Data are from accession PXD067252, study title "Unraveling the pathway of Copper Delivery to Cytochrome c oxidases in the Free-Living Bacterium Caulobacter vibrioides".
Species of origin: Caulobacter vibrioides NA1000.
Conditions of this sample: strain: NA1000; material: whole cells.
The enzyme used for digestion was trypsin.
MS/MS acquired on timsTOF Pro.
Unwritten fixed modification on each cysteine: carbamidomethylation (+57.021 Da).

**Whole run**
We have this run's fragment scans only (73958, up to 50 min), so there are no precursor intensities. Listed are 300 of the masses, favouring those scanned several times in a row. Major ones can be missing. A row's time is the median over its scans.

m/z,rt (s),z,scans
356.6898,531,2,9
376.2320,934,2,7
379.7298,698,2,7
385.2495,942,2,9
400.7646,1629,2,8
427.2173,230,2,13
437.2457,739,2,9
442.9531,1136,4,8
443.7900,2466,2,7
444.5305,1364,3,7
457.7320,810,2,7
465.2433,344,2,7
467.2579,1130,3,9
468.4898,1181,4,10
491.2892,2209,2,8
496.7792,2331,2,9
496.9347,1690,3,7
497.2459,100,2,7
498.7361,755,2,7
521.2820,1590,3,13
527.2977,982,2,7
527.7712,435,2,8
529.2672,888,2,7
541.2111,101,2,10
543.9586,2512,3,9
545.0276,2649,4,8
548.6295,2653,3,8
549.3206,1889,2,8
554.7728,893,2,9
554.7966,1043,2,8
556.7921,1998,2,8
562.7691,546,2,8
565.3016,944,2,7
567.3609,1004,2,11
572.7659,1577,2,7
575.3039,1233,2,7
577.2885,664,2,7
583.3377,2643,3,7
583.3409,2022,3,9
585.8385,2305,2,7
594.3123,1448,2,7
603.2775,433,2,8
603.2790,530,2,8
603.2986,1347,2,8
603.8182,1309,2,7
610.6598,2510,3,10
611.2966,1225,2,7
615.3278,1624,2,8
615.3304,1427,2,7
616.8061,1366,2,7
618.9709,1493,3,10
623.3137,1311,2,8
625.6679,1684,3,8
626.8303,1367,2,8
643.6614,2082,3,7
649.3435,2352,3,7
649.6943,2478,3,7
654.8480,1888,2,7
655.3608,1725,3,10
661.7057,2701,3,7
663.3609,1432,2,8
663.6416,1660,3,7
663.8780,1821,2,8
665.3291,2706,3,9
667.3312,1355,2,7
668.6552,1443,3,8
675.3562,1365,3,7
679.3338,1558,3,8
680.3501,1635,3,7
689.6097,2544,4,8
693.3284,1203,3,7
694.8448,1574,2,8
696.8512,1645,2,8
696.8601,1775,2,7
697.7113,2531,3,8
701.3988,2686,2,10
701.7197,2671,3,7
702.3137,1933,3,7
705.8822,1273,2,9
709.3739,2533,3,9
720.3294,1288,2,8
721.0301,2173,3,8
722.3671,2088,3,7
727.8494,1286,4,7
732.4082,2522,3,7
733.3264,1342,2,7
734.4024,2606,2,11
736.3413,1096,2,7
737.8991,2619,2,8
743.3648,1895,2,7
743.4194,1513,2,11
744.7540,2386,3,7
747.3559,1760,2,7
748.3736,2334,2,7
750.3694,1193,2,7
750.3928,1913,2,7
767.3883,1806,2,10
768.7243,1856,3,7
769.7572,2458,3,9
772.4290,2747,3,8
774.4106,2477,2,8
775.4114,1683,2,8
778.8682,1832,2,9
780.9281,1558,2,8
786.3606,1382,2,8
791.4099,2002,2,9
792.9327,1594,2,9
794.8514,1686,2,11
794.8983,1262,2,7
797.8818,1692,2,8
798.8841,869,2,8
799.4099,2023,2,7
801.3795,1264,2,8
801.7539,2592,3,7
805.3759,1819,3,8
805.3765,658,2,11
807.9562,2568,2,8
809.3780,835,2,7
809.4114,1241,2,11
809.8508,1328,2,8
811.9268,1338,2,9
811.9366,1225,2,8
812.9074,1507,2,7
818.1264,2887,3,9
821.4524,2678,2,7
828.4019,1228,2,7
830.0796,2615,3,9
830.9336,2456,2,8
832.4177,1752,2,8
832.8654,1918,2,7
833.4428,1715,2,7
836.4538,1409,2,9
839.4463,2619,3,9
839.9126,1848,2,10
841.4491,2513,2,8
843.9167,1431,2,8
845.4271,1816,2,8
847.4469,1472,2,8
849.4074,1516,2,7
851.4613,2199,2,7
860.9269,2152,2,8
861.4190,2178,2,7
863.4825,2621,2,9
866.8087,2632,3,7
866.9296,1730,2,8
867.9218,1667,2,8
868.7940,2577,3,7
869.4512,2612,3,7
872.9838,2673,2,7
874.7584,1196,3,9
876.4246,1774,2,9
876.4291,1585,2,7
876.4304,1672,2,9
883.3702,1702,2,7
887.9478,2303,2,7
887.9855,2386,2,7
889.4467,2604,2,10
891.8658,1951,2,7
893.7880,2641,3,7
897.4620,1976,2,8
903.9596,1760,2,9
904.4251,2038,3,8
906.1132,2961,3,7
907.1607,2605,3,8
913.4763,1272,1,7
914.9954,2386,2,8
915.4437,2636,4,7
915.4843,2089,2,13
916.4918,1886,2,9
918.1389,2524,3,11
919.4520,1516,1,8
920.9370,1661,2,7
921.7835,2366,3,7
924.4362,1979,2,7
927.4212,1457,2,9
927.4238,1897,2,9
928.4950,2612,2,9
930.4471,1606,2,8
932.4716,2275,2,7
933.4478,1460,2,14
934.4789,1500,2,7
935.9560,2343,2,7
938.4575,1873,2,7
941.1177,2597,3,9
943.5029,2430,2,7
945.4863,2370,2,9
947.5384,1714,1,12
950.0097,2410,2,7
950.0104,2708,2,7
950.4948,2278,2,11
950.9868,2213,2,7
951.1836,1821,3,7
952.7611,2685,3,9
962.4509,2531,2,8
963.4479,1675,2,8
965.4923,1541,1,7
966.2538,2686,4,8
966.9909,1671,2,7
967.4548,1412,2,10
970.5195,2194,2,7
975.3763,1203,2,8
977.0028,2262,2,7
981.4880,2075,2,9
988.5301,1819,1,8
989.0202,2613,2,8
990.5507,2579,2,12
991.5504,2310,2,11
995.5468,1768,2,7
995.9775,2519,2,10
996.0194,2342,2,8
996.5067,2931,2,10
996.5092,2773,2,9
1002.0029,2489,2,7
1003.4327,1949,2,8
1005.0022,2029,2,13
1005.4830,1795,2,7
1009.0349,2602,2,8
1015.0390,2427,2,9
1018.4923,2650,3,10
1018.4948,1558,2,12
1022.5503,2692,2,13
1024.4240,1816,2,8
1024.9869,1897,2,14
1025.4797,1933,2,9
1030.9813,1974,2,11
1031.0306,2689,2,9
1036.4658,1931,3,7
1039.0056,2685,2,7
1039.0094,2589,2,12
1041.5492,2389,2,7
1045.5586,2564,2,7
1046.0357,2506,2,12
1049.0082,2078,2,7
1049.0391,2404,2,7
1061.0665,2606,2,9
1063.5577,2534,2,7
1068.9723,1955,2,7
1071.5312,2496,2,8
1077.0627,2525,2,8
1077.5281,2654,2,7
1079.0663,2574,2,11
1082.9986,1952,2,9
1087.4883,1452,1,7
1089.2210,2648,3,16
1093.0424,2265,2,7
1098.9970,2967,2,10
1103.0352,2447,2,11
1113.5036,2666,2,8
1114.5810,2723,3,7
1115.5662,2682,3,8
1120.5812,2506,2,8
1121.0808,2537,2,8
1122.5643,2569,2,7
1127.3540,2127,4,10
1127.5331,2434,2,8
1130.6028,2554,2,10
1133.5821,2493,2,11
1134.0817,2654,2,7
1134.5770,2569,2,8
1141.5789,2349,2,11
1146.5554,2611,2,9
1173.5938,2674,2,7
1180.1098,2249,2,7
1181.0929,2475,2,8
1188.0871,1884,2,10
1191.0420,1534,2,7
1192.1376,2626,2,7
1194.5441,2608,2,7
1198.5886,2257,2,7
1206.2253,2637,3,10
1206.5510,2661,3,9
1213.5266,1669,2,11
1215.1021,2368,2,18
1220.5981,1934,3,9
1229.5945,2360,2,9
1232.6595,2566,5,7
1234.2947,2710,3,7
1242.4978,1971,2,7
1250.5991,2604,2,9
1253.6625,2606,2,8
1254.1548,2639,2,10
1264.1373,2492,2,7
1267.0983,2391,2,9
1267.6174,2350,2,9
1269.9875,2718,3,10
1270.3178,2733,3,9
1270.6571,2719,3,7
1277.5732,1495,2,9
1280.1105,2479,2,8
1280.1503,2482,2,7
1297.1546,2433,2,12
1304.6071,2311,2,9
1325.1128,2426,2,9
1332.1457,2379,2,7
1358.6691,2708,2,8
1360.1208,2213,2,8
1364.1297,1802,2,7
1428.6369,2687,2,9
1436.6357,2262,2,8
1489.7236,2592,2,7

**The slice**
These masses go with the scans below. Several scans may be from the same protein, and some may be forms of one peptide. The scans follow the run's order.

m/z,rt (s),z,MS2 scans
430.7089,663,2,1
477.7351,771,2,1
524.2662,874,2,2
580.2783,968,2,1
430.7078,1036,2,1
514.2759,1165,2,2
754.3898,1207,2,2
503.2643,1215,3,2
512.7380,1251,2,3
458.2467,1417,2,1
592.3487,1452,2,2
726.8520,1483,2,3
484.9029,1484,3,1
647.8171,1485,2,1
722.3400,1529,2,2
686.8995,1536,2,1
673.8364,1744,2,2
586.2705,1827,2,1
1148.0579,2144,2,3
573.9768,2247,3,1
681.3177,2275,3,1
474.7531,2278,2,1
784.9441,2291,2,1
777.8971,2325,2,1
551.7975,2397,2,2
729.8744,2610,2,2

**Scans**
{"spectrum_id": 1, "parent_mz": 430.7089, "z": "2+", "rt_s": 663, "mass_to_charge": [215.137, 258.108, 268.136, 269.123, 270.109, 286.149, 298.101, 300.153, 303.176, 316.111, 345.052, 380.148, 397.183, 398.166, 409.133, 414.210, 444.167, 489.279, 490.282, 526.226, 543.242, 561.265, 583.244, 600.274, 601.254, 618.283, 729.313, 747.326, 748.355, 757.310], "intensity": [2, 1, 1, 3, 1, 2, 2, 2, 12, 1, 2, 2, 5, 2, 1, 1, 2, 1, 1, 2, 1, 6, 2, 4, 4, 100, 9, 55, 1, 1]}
Putative IDs:
1) LEGEEQR - confident, 99%
Fragment annotation: y5 = 618.283, y6 = 747.326, y2 = 303.176, y6-H2O = 729.313, y4 = 561.265, y5-H2O = 600.274, y5-NH3 = 601.254, a2 = 215.137, y2-NH3 = 286.149, b3 = 300.153, int EGE-H2O = 298.101, int EGE = 316.111, y3-H2O = 414.210, int EQ = 258.108, y4-H2O = 543.242

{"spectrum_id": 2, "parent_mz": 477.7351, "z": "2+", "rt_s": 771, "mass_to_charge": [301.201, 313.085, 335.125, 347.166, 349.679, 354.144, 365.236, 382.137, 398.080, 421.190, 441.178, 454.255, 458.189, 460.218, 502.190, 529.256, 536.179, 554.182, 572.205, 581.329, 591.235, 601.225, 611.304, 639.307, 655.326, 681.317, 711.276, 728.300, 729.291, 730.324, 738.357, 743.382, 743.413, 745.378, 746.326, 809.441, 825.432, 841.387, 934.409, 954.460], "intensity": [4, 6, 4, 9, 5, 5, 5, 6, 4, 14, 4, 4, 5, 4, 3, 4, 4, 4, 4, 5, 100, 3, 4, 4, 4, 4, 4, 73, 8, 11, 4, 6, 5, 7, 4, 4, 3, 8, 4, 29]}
Putative IDs:
1) LLHDEGDR - confident, 99%
Source protein: RND family efflux transporter, MFP subunit (CCNA_00979, A0A0H3C6V7)
Fragment annotation: y5 = 591.235, y6 = 728.300, parent = 954.460, y7 2+ = 421.190, y3 = 347.166, y7 = 841.387, int HDE = 382.137, y6-NH3 = 711.276

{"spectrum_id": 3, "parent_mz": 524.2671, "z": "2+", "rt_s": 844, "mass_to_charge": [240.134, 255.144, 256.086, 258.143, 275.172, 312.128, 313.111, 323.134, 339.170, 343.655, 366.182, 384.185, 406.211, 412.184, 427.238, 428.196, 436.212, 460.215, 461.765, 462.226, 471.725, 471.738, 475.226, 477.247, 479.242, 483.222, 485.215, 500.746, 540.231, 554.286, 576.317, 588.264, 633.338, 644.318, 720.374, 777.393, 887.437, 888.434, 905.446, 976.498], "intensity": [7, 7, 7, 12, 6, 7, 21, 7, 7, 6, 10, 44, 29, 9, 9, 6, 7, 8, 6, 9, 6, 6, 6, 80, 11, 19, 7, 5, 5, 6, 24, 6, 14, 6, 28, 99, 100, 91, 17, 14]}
Putative IDs:
1) AAQGSGVAMQK - confident, 99%
Source protein: Cystine-binding protein (CCNA_01508, A0A0H3C890)
Fragment annotation: y9-H2O = 887.437, y8 = 777.393, y9-NH3 = 888.434, y4 = 477.247, y3 = 406.211, y7 = 720.374, y5 = 576.317, y9 = 905.446, y6 = 633.338, y10 = 976.498, y2-NH3 = 258.143, y4-NH3 = 460.215, y2 = 275.172

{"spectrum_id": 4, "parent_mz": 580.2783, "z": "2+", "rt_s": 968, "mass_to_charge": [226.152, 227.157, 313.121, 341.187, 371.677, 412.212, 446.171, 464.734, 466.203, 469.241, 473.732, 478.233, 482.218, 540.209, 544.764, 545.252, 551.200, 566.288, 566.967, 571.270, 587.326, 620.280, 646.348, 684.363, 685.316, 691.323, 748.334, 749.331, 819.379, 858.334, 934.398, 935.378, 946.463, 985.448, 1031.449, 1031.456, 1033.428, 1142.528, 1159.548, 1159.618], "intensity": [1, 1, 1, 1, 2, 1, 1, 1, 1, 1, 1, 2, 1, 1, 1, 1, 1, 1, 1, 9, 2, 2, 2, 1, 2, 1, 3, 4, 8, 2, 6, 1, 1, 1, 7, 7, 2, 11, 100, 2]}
Putative IDs:
1) KPDAGASGWDR - confident, 99%
Source protein: Cystine-binding protein (CCNA_01508, A0A0H3C890)
Fragment annotation: parent = 1159.548, parent-H2O 2+ = 571.270, y8 = 819.379, y10 = 1031.456, y9 = 934.398, y7 = 748.334, y5 = 620.280, b10 = 985.448, b5 = 469.241, y6 = 691.323, b4 = 412.212, b3 = 341.187, int SGWD = 446.171, b2 = 226.152

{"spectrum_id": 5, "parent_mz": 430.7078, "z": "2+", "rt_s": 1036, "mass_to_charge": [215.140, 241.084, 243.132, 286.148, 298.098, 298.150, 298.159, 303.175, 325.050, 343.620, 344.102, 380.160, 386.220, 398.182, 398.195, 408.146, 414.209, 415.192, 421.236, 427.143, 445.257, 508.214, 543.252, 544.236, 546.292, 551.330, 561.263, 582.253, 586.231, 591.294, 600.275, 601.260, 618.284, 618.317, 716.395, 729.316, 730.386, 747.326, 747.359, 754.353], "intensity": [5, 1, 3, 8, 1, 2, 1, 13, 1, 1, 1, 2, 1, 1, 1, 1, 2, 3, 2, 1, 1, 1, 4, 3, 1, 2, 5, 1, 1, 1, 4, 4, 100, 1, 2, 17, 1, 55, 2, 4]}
Same precursor as scan 1, but 6 min later. Shared peaks include that scan's y2, y4, y5 and y6.
Putative IDs:
1) LEGEEQR - confident, 99%
Fragment annotation: y5 = 618.284, y6 = 747.326, y6-H2O = 729.316, y2 = 303.175, y2-NH3 = 286.148, a2 = 215.140, y4 = 561.263, y5-NH3 = 601.260, y5-H2O = 600.275, y4-H2O = 543.252, b2 = 243.132, y3-NH3 = 415.192, y4-NH3 = 544.236, y3-H2O = 414.209

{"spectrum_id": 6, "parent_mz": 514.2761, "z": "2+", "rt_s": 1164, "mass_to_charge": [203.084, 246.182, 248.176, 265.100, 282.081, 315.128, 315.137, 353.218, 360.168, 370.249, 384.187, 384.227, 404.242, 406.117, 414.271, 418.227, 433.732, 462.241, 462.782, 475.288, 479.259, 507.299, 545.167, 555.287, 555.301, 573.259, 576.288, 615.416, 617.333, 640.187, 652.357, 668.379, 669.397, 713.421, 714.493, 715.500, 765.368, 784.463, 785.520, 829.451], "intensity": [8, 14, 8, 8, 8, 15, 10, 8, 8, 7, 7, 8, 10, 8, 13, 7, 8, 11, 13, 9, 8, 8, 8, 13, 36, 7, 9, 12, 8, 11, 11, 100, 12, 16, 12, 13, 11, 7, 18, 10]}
Putative IDs:
1) AGDAEVAPAVK - fairly confident, 90%
Source protein: Alanine racemase (alr, Q9A7Q9)
Fragment annotation: y7 = 713.421, b4 = 315.128, y2 = 246.182, y4 = 414.271, y8 = 784.463

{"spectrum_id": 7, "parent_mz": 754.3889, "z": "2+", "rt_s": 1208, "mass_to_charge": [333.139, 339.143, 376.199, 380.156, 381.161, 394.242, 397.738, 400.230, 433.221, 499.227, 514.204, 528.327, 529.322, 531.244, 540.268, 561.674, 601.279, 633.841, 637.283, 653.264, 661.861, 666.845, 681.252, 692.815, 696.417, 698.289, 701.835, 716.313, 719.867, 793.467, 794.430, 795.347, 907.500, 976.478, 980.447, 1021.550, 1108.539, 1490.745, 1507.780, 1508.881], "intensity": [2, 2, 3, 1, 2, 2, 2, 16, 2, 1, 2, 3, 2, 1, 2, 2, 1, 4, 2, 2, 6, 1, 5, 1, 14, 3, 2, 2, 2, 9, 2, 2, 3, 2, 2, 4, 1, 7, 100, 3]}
Putative IDs:
1) ANGPFGGNPPAKPQR - confident, 99%
Source protein: Multimodular transpeptidase-transglycosylase PbpX (pbpX, A0A0H3C6C5)
Fragment annotation: parent = 1507.780, y3 = 400.230, y6 = 696.417, y7 = 793.467, y13 2+ = 661.861, y10 = 1021.550, y8 = 907.500, y4 = 528.327, b8-NH3 = 698.289, int PPAK = 394.242, b11 = 980.447, b9-NH3 = 795.347, b12 = 1108.539, b7 = 601.279

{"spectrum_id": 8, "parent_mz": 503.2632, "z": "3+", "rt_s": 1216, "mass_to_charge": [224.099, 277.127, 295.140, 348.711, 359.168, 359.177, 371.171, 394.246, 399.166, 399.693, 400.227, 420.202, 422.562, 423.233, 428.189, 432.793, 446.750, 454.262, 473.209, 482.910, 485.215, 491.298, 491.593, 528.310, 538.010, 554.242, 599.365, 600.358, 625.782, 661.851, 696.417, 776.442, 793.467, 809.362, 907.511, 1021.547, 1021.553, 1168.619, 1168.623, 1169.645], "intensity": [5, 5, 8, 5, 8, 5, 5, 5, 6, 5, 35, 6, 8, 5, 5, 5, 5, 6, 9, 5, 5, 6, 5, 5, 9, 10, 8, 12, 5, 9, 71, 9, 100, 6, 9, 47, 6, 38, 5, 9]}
The same neutral mass as scan 7, in a different charge state and at about the same time. The peaks in common include scan 7's y3, y6, y7, y8, y10 and y13 2+.
Putative IDs:
1) ANGPFGGNPPAKPQR - confident, 99%
Source protein: Multimodular transpeptidase-transglycosylase PbpX (pbpX, A0A0H3C6C5)
Fragment annotation: y7 = 793.467, y6 = 696.417, y3 = 400.227, y8 = 907.511, y13 2+ = 661.851, y7-NH3 = 776.442, y5 = 599.365, y12 3+ = 422.562, int PPAKP = 491.298, y8 2+ = 454.262, y10 = 1021.553, y11 = 1168.623, y6 2+ = 348.711, int PPAK = 394.246

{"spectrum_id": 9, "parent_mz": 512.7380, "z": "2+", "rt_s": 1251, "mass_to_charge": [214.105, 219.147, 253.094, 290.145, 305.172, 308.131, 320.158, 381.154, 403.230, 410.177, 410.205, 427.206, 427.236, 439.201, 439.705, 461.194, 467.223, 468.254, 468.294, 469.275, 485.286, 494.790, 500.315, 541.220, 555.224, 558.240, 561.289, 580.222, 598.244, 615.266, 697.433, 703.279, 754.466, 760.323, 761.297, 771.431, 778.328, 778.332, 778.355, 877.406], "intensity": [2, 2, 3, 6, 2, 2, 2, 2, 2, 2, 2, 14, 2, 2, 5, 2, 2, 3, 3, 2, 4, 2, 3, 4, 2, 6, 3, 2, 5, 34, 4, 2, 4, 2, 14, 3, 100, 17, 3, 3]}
Putative IDs:
1) FVYGMHDR - confident, 99%
Source protein: Ribosomal protein L11 methyltransferase (prmA, Q9A838)
Fragment annotation: y5 = 615.266, y6 = 778.332, y6-NH3 = 761.297, y3 = 427.206, y4 = 558.240, y2 = 290.145, y5-NH3 = 598.244, y4-NH3 = 541.220, y7 = 877.406, int HD = 253.094, y3-NH3 = 410.177, a2 = 219.147, y6-NH3 2+ = 381.154, int VYG = 320.158, y5 2+ = 308.131, y6-H2O = 760.323, b4 = 467.223, b3 = 410.205, y7 2+ = 439.201

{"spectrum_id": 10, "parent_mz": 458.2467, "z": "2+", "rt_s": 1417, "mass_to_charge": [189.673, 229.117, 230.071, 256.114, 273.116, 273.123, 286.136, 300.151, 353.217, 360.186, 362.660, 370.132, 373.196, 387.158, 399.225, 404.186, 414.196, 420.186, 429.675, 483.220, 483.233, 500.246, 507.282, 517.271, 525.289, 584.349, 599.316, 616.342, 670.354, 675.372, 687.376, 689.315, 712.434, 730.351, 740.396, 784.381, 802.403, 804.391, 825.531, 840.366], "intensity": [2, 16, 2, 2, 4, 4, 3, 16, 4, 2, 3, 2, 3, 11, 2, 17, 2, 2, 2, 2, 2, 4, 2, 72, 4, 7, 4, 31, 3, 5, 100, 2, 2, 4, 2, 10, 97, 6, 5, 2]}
Putative IDs:
1) IDAVLNDR - confident, 99%
Source protein: Cystine-binding protein (CCNA_01508, A0A0H3C890)
Fragment annotation: y6 = 687.376, y7 = 802.403, y4 = 517.271, y5 = 616.342, y3 = 404.186, b3 = 300.151, b2 = 229.117, y3-NH3 = 387.158, y5-NH3 = 599.316, y4-NH3 = 500.246, y2-NH3 = 273.116, y6-NH3 = 670.354, b4 = 399.225

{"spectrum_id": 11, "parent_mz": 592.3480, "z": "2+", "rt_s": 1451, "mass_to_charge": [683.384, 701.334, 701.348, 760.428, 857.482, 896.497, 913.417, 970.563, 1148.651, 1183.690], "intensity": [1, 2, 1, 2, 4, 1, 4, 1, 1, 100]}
Putative IDs:
1) GRLPASTVNLR - fairly confident, 90%
Source protein: Ribosomal protein L11 methyltransferase (prmA, Q9A838)
Fragment annotation: parent = 1183.690, y8 = 857.482, y7 = 760.428, b7 = 683.384, b9 = 896.497, y9 = 970.563

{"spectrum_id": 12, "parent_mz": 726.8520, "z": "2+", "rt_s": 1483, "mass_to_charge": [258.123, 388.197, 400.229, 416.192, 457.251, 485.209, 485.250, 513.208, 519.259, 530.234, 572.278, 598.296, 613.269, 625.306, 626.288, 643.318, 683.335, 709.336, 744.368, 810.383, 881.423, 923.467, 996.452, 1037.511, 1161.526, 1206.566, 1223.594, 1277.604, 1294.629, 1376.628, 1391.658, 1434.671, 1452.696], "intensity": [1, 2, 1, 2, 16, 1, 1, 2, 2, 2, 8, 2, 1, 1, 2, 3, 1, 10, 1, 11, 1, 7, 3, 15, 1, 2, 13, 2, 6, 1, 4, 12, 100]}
Putative IDs:
1) SAAWNLTHDGPQR - confident, 99%
Source protein: Multimodular transpeptidase-transglycosylase PbpX (pbpX, A0A0H3C6C5)
Fragment annotation: parent = 1452.696, y4 = 457.251, y9 = 1037.511, y10 = 1223.594, y7 = 810.383, y6 = 709.336, y5 = 572.278, y8 = 923.467, y11 = 1294.629, b9 = 996.452, b6 = 643.318, y9 2+ = 519.259, b5 = 530.234, y10-NH3 = 1206.566, b4 = 416.192, y11-NH3 = 1277.604, b5-NH3 = 513.208, a4 = 388.197, b6-NH3 = 626.288, b7 = 744.368, b6-H2O = 625.306, b8 = 881.423, int AW = 258.123, int AWNL = 485.250, y12 2+ = 683.335, y3 = 400.229

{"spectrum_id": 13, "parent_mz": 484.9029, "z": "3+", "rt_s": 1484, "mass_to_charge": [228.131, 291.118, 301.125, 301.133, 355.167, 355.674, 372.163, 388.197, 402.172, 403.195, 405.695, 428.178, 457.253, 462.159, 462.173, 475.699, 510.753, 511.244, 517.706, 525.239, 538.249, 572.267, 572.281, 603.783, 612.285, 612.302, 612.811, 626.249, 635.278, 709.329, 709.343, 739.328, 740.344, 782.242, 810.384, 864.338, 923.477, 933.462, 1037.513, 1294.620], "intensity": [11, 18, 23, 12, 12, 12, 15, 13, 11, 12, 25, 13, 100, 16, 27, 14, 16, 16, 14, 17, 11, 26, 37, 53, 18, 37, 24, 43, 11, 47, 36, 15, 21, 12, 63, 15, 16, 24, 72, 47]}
The same neutral mass as scan 12, in a different charge state and at about the same time. Recurring here: that scan's y4, y5, y6, y7, y8, y9 and y11.
Putative IDs:
1) SAAWNLTHDGPQR - confident, 99%
Source protein: Multimodular transpeptidase-transglycosylase PbpX (pbpX, A0A0H3C6C5)
Fragment annotation: y4 = 457.253, y9 = 1037.513, y7 = 810.384, y10-NH3 2+ = 603.783, y11 = 1294.620, y10 2+ = 612.302, y5 = 572.281, y6 = 709.343, y7 2+ = 405.695, y9-NH3 2+ = 510.753, y8 = 923.477, int WN = 301.133, y6 2+ = 355.167

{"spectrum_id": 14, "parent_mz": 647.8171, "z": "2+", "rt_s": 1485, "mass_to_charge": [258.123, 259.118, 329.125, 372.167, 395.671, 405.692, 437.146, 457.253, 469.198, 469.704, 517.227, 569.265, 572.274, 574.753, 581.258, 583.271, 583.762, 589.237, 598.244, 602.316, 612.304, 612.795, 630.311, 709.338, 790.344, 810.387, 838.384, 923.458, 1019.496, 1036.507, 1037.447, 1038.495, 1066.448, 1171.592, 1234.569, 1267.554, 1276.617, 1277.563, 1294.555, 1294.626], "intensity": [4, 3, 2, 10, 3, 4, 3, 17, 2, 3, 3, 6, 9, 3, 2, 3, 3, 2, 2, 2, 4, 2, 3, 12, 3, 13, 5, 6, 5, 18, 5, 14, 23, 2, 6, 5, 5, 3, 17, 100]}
Compared with scan 13, the neutral mass is about 158.07 Da lighter. The peaks in common include scan 13's y4, y5, y6, y7, y7 2+, y8 and y10 2+.
Putative IDs:
1) AWNLTHDGPQR - confident, 99%
Source protein: Multimodular transpeptidase-transglycosylase PbpX (pbpX, A0A0H3C6C5)
Fragment annotation: parent = 1294.626, y4 = 457.253, y7 = 810.387, y6 = 709.338, b3 = 372.167, y5 = 572.274, b5-NH3 = 569.265, y8 = 923.458, y9-H2O = 1019.496, b7 = 838.384, y7 2+ = 405.692, b2 = 258.123, y10 2+ = 612.304

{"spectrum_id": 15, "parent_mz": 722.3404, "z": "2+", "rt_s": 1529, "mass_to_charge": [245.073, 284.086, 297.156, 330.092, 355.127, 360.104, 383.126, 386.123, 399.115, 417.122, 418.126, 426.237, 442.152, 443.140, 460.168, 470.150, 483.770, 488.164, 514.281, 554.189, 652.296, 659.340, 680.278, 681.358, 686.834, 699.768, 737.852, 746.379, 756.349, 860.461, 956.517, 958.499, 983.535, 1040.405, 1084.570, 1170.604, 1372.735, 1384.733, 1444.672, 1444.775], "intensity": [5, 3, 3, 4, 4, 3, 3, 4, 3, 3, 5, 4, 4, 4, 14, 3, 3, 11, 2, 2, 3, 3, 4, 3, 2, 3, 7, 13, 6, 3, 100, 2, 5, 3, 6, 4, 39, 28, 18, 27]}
Putative IDs:
1) DEDGAPLSNQEIR - confident, 99%
Source protein: Cytochrome P450 family protein (CCNA_03092, A0A0H3CCC4)
Fragment annotation: y8 = 956.517, a5 = 460.168, y6 = 746.379, b5 = 488.164, y10 = 1084.570, b2 = 245.073, b7-H2O = 680.278, b4-H2O = 399.115, b5-H2O = 470.150, y5 = 659.340, b3 = 360.104, b4 = 417.122, y9 2+ = 514.281

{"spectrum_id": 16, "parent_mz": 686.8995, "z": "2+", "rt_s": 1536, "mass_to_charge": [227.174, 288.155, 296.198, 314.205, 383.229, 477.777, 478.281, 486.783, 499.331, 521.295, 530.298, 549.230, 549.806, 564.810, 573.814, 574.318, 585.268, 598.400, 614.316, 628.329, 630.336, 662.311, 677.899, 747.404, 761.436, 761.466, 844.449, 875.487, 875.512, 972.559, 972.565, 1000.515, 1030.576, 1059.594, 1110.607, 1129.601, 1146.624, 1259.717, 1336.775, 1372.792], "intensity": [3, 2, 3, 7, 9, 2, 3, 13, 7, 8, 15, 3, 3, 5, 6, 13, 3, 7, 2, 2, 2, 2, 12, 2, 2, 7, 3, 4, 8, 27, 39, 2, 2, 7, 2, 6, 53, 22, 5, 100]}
Putative IDs:
1) ILSSPNYVRPVK - confident, 99%
Source protein: Cytochrome P450 family protein (CCNA_03092, A0A0H3CCC4)
Fragment annotation: parent = 1372.792, y10 = 1146.624, y8 = 972.565, y11 = 1259.717, y9 2+ = 530.298, y8 2+ = 486.783, parent-H2O 2+ = 677.899, b4-H2O = 383.229, y7 = 875.512, y9-H2O 2+ = 521.295, y6 = 761.466, b3 = 314.205, y5 = 598.400, y4 = 499.331, y9 = 1059.594, y10-NH3 = 1129.601, y10 2+ = 573.814, y10-H2O 2+ = 564.810, b2 = 227.174, y8-NH3 2+ = 478.281, b3-H2O = 296.198, b10-NH3 = 1110.607, int LSS = 288.155, b9 = 1030.576, int PNYVR = 630.336

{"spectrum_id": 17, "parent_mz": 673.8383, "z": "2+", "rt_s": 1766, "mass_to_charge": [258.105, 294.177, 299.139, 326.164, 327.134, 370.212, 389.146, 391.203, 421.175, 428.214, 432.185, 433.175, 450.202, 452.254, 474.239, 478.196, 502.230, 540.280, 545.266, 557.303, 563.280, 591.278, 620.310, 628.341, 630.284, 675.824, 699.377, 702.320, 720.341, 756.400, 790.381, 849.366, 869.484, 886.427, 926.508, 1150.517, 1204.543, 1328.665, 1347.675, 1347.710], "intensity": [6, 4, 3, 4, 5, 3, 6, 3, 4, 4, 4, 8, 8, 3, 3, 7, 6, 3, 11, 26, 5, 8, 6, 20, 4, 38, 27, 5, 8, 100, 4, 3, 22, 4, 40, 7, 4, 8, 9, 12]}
Putative IDs:
1) ADAYGLGAAPVADR - confident, 99%
Source protein: Alanine racemase (alr, Q9A7Q9)
Fragment annotation: y8 = 756.400, y10 = 926.508, y7 = 699.377, y5 = 557.303, y9 = 869.484, y6 = 628.341, b6 = 591.278, b5 = 478.196, b3 = 258.105, a6 = 563.280, b4 = 421.175, b7-H2O = 630.284, b9 = 790.381, y5-NH3 = 540.280

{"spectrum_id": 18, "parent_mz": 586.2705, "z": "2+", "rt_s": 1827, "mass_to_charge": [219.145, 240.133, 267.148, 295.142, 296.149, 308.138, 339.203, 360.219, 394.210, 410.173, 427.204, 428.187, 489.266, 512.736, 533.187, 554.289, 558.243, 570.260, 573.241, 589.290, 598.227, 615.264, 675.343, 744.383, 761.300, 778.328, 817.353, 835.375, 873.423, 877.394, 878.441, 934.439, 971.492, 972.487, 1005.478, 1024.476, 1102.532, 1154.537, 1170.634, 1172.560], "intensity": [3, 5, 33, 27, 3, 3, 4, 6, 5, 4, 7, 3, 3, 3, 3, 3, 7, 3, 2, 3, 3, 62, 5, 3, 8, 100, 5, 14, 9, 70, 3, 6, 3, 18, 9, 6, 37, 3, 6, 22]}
Relative to scan 9, the neutral mass is about 147.06 Da heavier. The peaks in common include that scan's y3, y4, y5, y5 2+, y6 and y7. Moved by the same mass, divided by the ion's charge: scan 9's y7 2+ to 512.736 (y8 2+ here).
Putative IDs:
1) FFVYGMHDR - confident, 99%
Source protein: Ribosomal protein L11 methyltransferase (prmA, Q9A838)
Fragment annotation: y6 = 778.328, y7 = 877.394, y5 = 615.264, a2 = 267.148, b2 = 295.142, y6-NH3 = 761.300, y4 = 558.243, y3 = 427.204, b3 = 394.210, y3-NH3 = 410.173, y8 2+ = 512.736, y5 2+ = 308.138

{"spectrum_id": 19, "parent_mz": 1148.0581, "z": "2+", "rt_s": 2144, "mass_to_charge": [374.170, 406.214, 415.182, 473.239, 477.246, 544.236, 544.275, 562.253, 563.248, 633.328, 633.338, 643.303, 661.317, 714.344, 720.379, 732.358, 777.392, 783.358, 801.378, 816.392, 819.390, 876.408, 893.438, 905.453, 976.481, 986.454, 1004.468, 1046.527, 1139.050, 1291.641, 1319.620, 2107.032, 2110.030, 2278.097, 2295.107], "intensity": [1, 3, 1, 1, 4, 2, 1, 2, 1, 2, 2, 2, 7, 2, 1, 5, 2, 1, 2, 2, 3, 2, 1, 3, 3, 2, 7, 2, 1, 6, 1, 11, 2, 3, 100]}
Against scan 3, the neutral mass is about 1247.58 Da heavier. The peaks in common include that scan's y3, y4, y6, y7, y8, y9 and y10.
Putative IDs:
1) TSPEFVASGQPFAAQGSGVAMQK - confident, 99%
Source protein: Cystine-binding protein (CCNA_01508, A0A0H3C890)
Fragment annotation: parent = 2295.107, y21 = 2107.032, b10 = 1004.468, b6 = 661.317, y13 = 1291.641, b7 = 732.358, y4 = 477.246, y10 = 976.481, b8 = 819.390, y9 = 905.453, y3 = 406.214, b7-H2O = 714.344, b10-H2O = 986.454, y6 = 633.338, b9 = 876.408, b6-H2O = 643.303, y8 = 777.392, b5 = 562.253, b5-H2O = 544.236, a6 = 633.328, b8-H2O = 801.378, int PEF = 374.170, b4 = 415.182, int PEFV = 473.239, y7 = 720.379, int PEFVA = 544.275, parent-H2O 2+ = 1139.050, b13 = 1319.620

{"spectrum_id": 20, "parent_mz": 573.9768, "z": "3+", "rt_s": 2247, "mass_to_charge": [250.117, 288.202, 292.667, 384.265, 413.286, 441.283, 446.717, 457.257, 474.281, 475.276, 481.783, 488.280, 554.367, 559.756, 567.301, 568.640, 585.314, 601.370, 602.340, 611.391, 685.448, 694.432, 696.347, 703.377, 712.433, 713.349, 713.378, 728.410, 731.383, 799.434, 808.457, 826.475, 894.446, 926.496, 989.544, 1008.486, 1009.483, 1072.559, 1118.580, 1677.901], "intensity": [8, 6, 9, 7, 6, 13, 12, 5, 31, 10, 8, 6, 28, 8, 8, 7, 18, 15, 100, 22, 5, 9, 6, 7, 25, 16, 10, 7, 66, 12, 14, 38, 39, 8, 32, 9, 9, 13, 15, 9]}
Putative IDs:
1) KVGVGLGTNYEQWLR - confident, 99%
Source protein: Cystine-binding protein (CCNA_01508, A0A0H3C890)
Fragment annotation: y4 = 602.340, y5 = 731.383, y6 = 894.446, b9 = 826.475, b10 = 989.544, y3 = 474.281, b6 = 554.367, b8 = 712.433, b7 = 611.391, y4-NH3 = 585.314, b11 = 1118.580, b9-H2O = 808.457, b5 = 441.283, y5-H2O = 713.378, y7 isotope = 1009.483, y7 = 1008.486, b8-H2O = 694.432, b4 = 384.265, y2 = 288.202, a5 = 413.286, y3-NH3 = 457.257

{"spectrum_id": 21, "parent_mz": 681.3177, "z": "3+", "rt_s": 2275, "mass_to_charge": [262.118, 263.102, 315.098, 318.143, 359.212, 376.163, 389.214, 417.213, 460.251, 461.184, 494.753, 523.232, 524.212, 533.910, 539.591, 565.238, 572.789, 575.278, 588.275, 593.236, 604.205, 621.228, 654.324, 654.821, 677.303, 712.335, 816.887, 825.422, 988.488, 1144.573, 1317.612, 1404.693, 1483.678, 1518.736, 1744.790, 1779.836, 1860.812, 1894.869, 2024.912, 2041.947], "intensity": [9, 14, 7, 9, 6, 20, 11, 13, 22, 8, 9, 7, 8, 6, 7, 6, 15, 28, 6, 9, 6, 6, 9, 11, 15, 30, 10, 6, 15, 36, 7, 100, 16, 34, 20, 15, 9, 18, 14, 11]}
Putative IDs:
1) FDFNNPYGVYLHDTPSR - confident, 99%
Source protein: L,D-transpeptidase LdtD (ldtD, A0A0H3C6Z6)
Fragment annotation: y12 = 1404.693, y10 = 1144.573, y13 = 1518.736, y6 = 712.335, y5 = 575.278, y4 = 460.251, int FNN = 376.163, y16 = 1894.869, y10 2+ = 572.789, y8 = 988.488, y15 = 1779.836, b2 = 263.102, int PYGV = 417.213, y11 2+ isotope = 654.821, parent = 2041.947, y14 2+ = 816.887, y8 2+ = 494.753, y11 2+ = 654.324, int FN = 262.118, int PYG = 318.143, b4 = 524.212, b5-NH3 = 621.228, y7 = 825.422

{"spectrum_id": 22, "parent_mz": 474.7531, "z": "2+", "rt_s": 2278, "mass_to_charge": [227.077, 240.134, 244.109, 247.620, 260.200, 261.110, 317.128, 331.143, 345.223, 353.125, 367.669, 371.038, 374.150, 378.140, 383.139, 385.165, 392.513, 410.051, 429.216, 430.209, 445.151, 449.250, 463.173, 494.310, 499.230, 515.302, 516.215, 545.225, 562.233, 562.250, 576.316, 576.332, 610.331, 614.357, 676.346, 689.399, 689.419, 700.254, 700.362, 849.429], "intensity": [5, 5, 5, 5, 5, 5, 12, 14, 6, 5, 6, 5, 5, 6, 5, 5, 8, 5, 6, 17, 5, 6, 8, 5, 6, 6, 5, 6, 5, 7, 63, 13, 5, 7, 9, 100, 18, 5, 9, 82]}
Putative IDs: unidentified

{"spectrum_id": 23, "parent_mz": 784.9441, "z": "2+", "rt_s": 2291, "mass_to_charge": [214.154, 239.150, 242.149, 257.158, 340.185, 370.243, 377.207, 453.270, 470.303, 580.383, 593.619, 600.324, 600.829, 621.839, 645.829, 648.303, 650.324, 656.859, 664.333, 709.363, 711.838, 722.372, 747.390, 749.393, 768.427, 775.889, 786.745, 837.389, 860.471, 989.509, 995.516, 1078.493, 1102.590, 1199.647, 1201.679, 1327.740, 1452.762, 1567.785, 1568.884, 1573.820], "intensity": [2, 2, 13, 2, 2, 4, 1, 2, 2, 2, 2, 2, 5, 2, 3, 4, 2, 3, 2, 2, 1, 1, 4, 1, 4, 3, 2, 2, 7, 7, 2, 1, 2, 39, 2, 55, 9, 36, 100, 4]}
Putative IDs:
1) LQKPIELVNEVMR - confident, 99%
Source protein: L,D-transpeptidase LdtD (ldtD, A0A0H3C6Z6)
Fragment annotation: parent = 1568.884, y11 = 1327.740, y10 = 1199.647, b2 = 242.149, y7 = 860.471, y8 = 989.509, y5 = 648.303, y6 = 747.390, b3 = 370.243, y9 = 1102.590, b5 = 580.383, int PIE = 340.185, y10 2+ = 600.324, int PIEL = 453.270, a2 = 214.154

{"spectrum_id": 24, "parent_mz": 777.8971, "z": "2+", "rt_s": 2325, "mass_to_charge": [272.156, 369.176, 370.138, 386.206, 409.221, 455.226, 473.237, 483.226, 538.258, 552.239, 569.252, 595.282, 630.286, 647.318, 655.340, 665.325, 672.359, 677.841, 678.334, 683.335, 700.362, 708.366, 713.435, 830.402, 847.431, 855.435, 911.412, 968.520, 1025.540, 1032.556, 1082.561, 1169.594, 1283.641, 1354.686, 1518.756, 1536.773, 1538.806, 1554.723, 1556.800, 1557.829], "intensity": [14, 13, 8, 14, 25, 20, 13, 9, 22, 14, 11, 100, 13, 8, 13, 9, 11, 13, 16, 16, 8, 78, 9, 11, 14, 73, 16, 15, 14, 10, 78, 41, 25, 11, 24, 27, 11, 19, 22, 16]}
Putative IDs:
1) SLANSGGLFLGEAYR - confident, 99%
Source protein: Alanine racemase (alr, Q9A7Q9)
Fragment annotation: y5 = 595.282, y10 = 1082.561, y6 = 708.366, y7 = 855.435, y11 = 1169.594, y12 = 1283.641, y3 = 409.221, y4 = 538.258, b5-H2O = 455.226, b8-NH3 = 683.335, y8 = 968.520, y9 = 1025.540, b9 = 847.431, b4 = 386.206, b5 = 473.237, y13 2+ = 677.841, b4-NH3 = 369.176, y13 = 1354.686, b9-NH3 = 830.402, b8 = 700.362

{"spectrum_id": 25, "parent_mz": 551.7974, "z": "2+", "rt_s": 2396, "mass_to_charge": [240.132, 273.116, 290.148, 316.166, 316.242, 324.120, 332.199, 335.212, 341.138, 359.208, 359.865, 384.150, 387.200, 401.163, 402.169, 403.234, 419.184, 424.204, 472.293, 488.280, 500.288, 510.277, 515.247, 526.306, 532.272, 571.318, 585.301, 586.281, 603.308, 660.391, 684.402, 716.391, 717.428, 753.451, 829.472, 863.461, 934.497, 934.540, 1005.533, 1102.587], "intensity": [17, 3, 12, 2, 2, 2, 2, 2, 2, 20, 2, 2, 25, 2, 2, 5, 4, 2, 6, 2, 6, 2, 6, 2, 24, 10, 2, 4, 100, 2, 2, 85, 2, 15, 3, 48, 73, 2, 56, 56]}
Putative IDs:
1) PAAFIAIEDR - confident, 99%
Source protein: Multimodular transpeptidase-transglycosylase PbpX (pbpX, A0A0H3C6C5)
Fragment annotation: y5 = 603.308, y6 = 716.391, y8 = 934.497, parent = 1102.587, y9 = 1005.533, y7 = 863.461, b4 = 387.200, y4 = 532.272, a4 = 359.208, b3 = 240.132, y2 = 290.148, b6 = 571.318, b5 = 500.288, a5 = 472.293, y4-NH3 = 515.247, int AAFI = 403.234, y3 = 419.184, y5-NH3 = 586.281, y2-NH3 = 273.116, b7 = 684.402, y3-NH3 = 402.169, y5-H2O = 585.301

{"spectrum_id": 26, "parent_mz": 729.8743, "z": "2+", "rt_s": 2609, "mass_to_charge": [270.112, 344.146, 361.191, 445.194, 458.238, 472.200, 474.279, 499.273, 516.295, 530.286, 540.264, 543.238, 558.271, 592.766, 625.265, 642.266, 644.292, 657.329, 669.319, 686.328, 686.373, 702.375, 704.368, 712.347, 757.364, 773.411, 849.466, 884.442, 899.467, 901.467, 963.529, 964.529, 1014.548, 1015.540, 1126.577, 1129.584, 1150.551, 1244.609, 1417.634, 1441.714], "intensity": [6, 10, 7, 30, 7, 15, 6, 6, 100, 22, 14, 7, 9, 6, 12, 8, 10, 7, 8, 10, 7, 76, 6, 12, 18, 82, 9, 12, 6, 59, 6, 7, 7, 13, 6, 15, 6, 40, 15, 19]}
Putative IDs:
1) TLDDLQAWPLMR - confident, 99%
Source protein: Cytochrome P450 family protein (CCNA_03092, A0A0H3CCC4)
Fragment annotation: y4 = 516.295, y6 = 773.411, y5 = 702.375, y7 = 901.467, y10 = 1244.609, b4 = 445.194, b7 = 757.364, int DDLQ = 472.200, y9 = 1129.584, b5-H2O = 540.264, y7-NH3 = 884.442, int LDD = 344.146, b6 = 686.328, b5 = 558.271, b6-NH3 = 669.319, y8 = 1014.548, y4-NH3 = 499.273

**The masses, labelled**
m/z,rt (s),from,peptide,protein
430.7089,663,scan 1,LEGEEQR,-
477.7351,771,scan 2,LLHDEGDR,"RND family efflux transporter, MFP subunit (A0A0H3C6V7)"
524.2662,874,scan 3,AAQGSGVAMQK,Cystine-binding protein (A0A0H3C890)
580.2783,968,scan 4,KPDAGASGWDR,Cystine-binding protein (A0A0H3C890)
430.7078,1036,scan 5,LEGEEQR,-
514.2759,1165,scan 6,AGDAEVAPAVK,alr
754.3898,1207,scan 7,ANGPFGGNPPAKPQR,pbpX
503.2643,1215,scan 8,ANGPFGGNPPAKPQR,pbpX
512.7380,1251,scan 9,FVYGMHDR,prmA
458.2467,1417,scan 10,IDAVLNDR,Cystine-binding protein (A0A0H3C890)
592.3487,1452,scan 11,GRLPASTVNLR,prmA
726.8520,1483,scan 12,SAAWNLTHDGPQR,pbpX
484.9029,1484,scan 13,SAAWNLTHDGPQR,pbpX
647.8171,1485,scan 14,AWNLTHDGPQR,pbpX
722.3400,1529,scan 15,DEDGAPLSNQEIR,Cytochrome P450 family protein (A0A0H3CCC4)
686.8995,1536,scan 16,ILSSPNYVRPVK,Cytochrome P450 family protein (A0A0H3CCC4)
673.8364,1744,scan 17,ADAYGLGAAPVADR,alr
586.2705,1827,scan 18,FFVYGMHDR,prmA
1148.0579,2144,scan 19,TSPEFVASGQPFAAQGSGVAMQK,Cystine-binding protein (A0A0H3C890)
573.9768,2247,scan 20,KVGVGLGTNYEQWLR,Cystine-binding protein (A0A0H3C890)
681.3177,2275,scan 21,FDFNNPYGVYLHDTPSR,ldtD
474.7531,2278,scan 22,no label,-
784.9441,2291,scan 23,LQKPIELVNEVMR,ldtD
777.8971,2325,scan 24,SLANSGGLFLGEAYR,alr
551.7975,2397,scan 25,PAAFIAIEDR,pbpX
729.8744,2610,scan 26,TLDDLQAWPLMR,Cytochrome P450 family protein (A0A0H3CCC4)

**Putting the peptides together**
- Scans 3, 4, 10, 19 and 20: 5 peptides of Cystine-binding protein (CCNA_01508, A0A0H3C890). These scans cover residues 24-34, 148-162, 188-195 and 204-226 of its 261 residues.
- Scans 6, 17 and 24: 3 peptides of Alanine racemase (alr, Q9A7Q9). These scans cover residues 27-51 and 196-210 of its 364 residues.
- Scans 7, 8, 12, 13, 14 and 25: 4 peptides of Multimodular transpeptidase-transglycosylase PbpX (pbpX, A0A0H3C6C5). These scans cover residues 2-16, 94-103 and 119-131 of its 653 residues.
- Scans 9, 11 and 18: 3 peptides of Ribosomal protein L11 methyltransferase (prmA, Q9A838). These scans cover residues 100-119 of its 288 residues.
- Scans 15, 16 and 26: 3 peptides of Cytochrome P450 family protein (CCNA_03092, A0A0H3CCC4). These scans cover residues 75-86, 249-261 and 310-321 of its 458 residues.
- Scans 21 and 23: 2 peptides of L,D-transpeptidase LdtD (ldtD, A0A0H3C6Z6). These scans cover residues 392-408 and 425-437 of its 502 residues.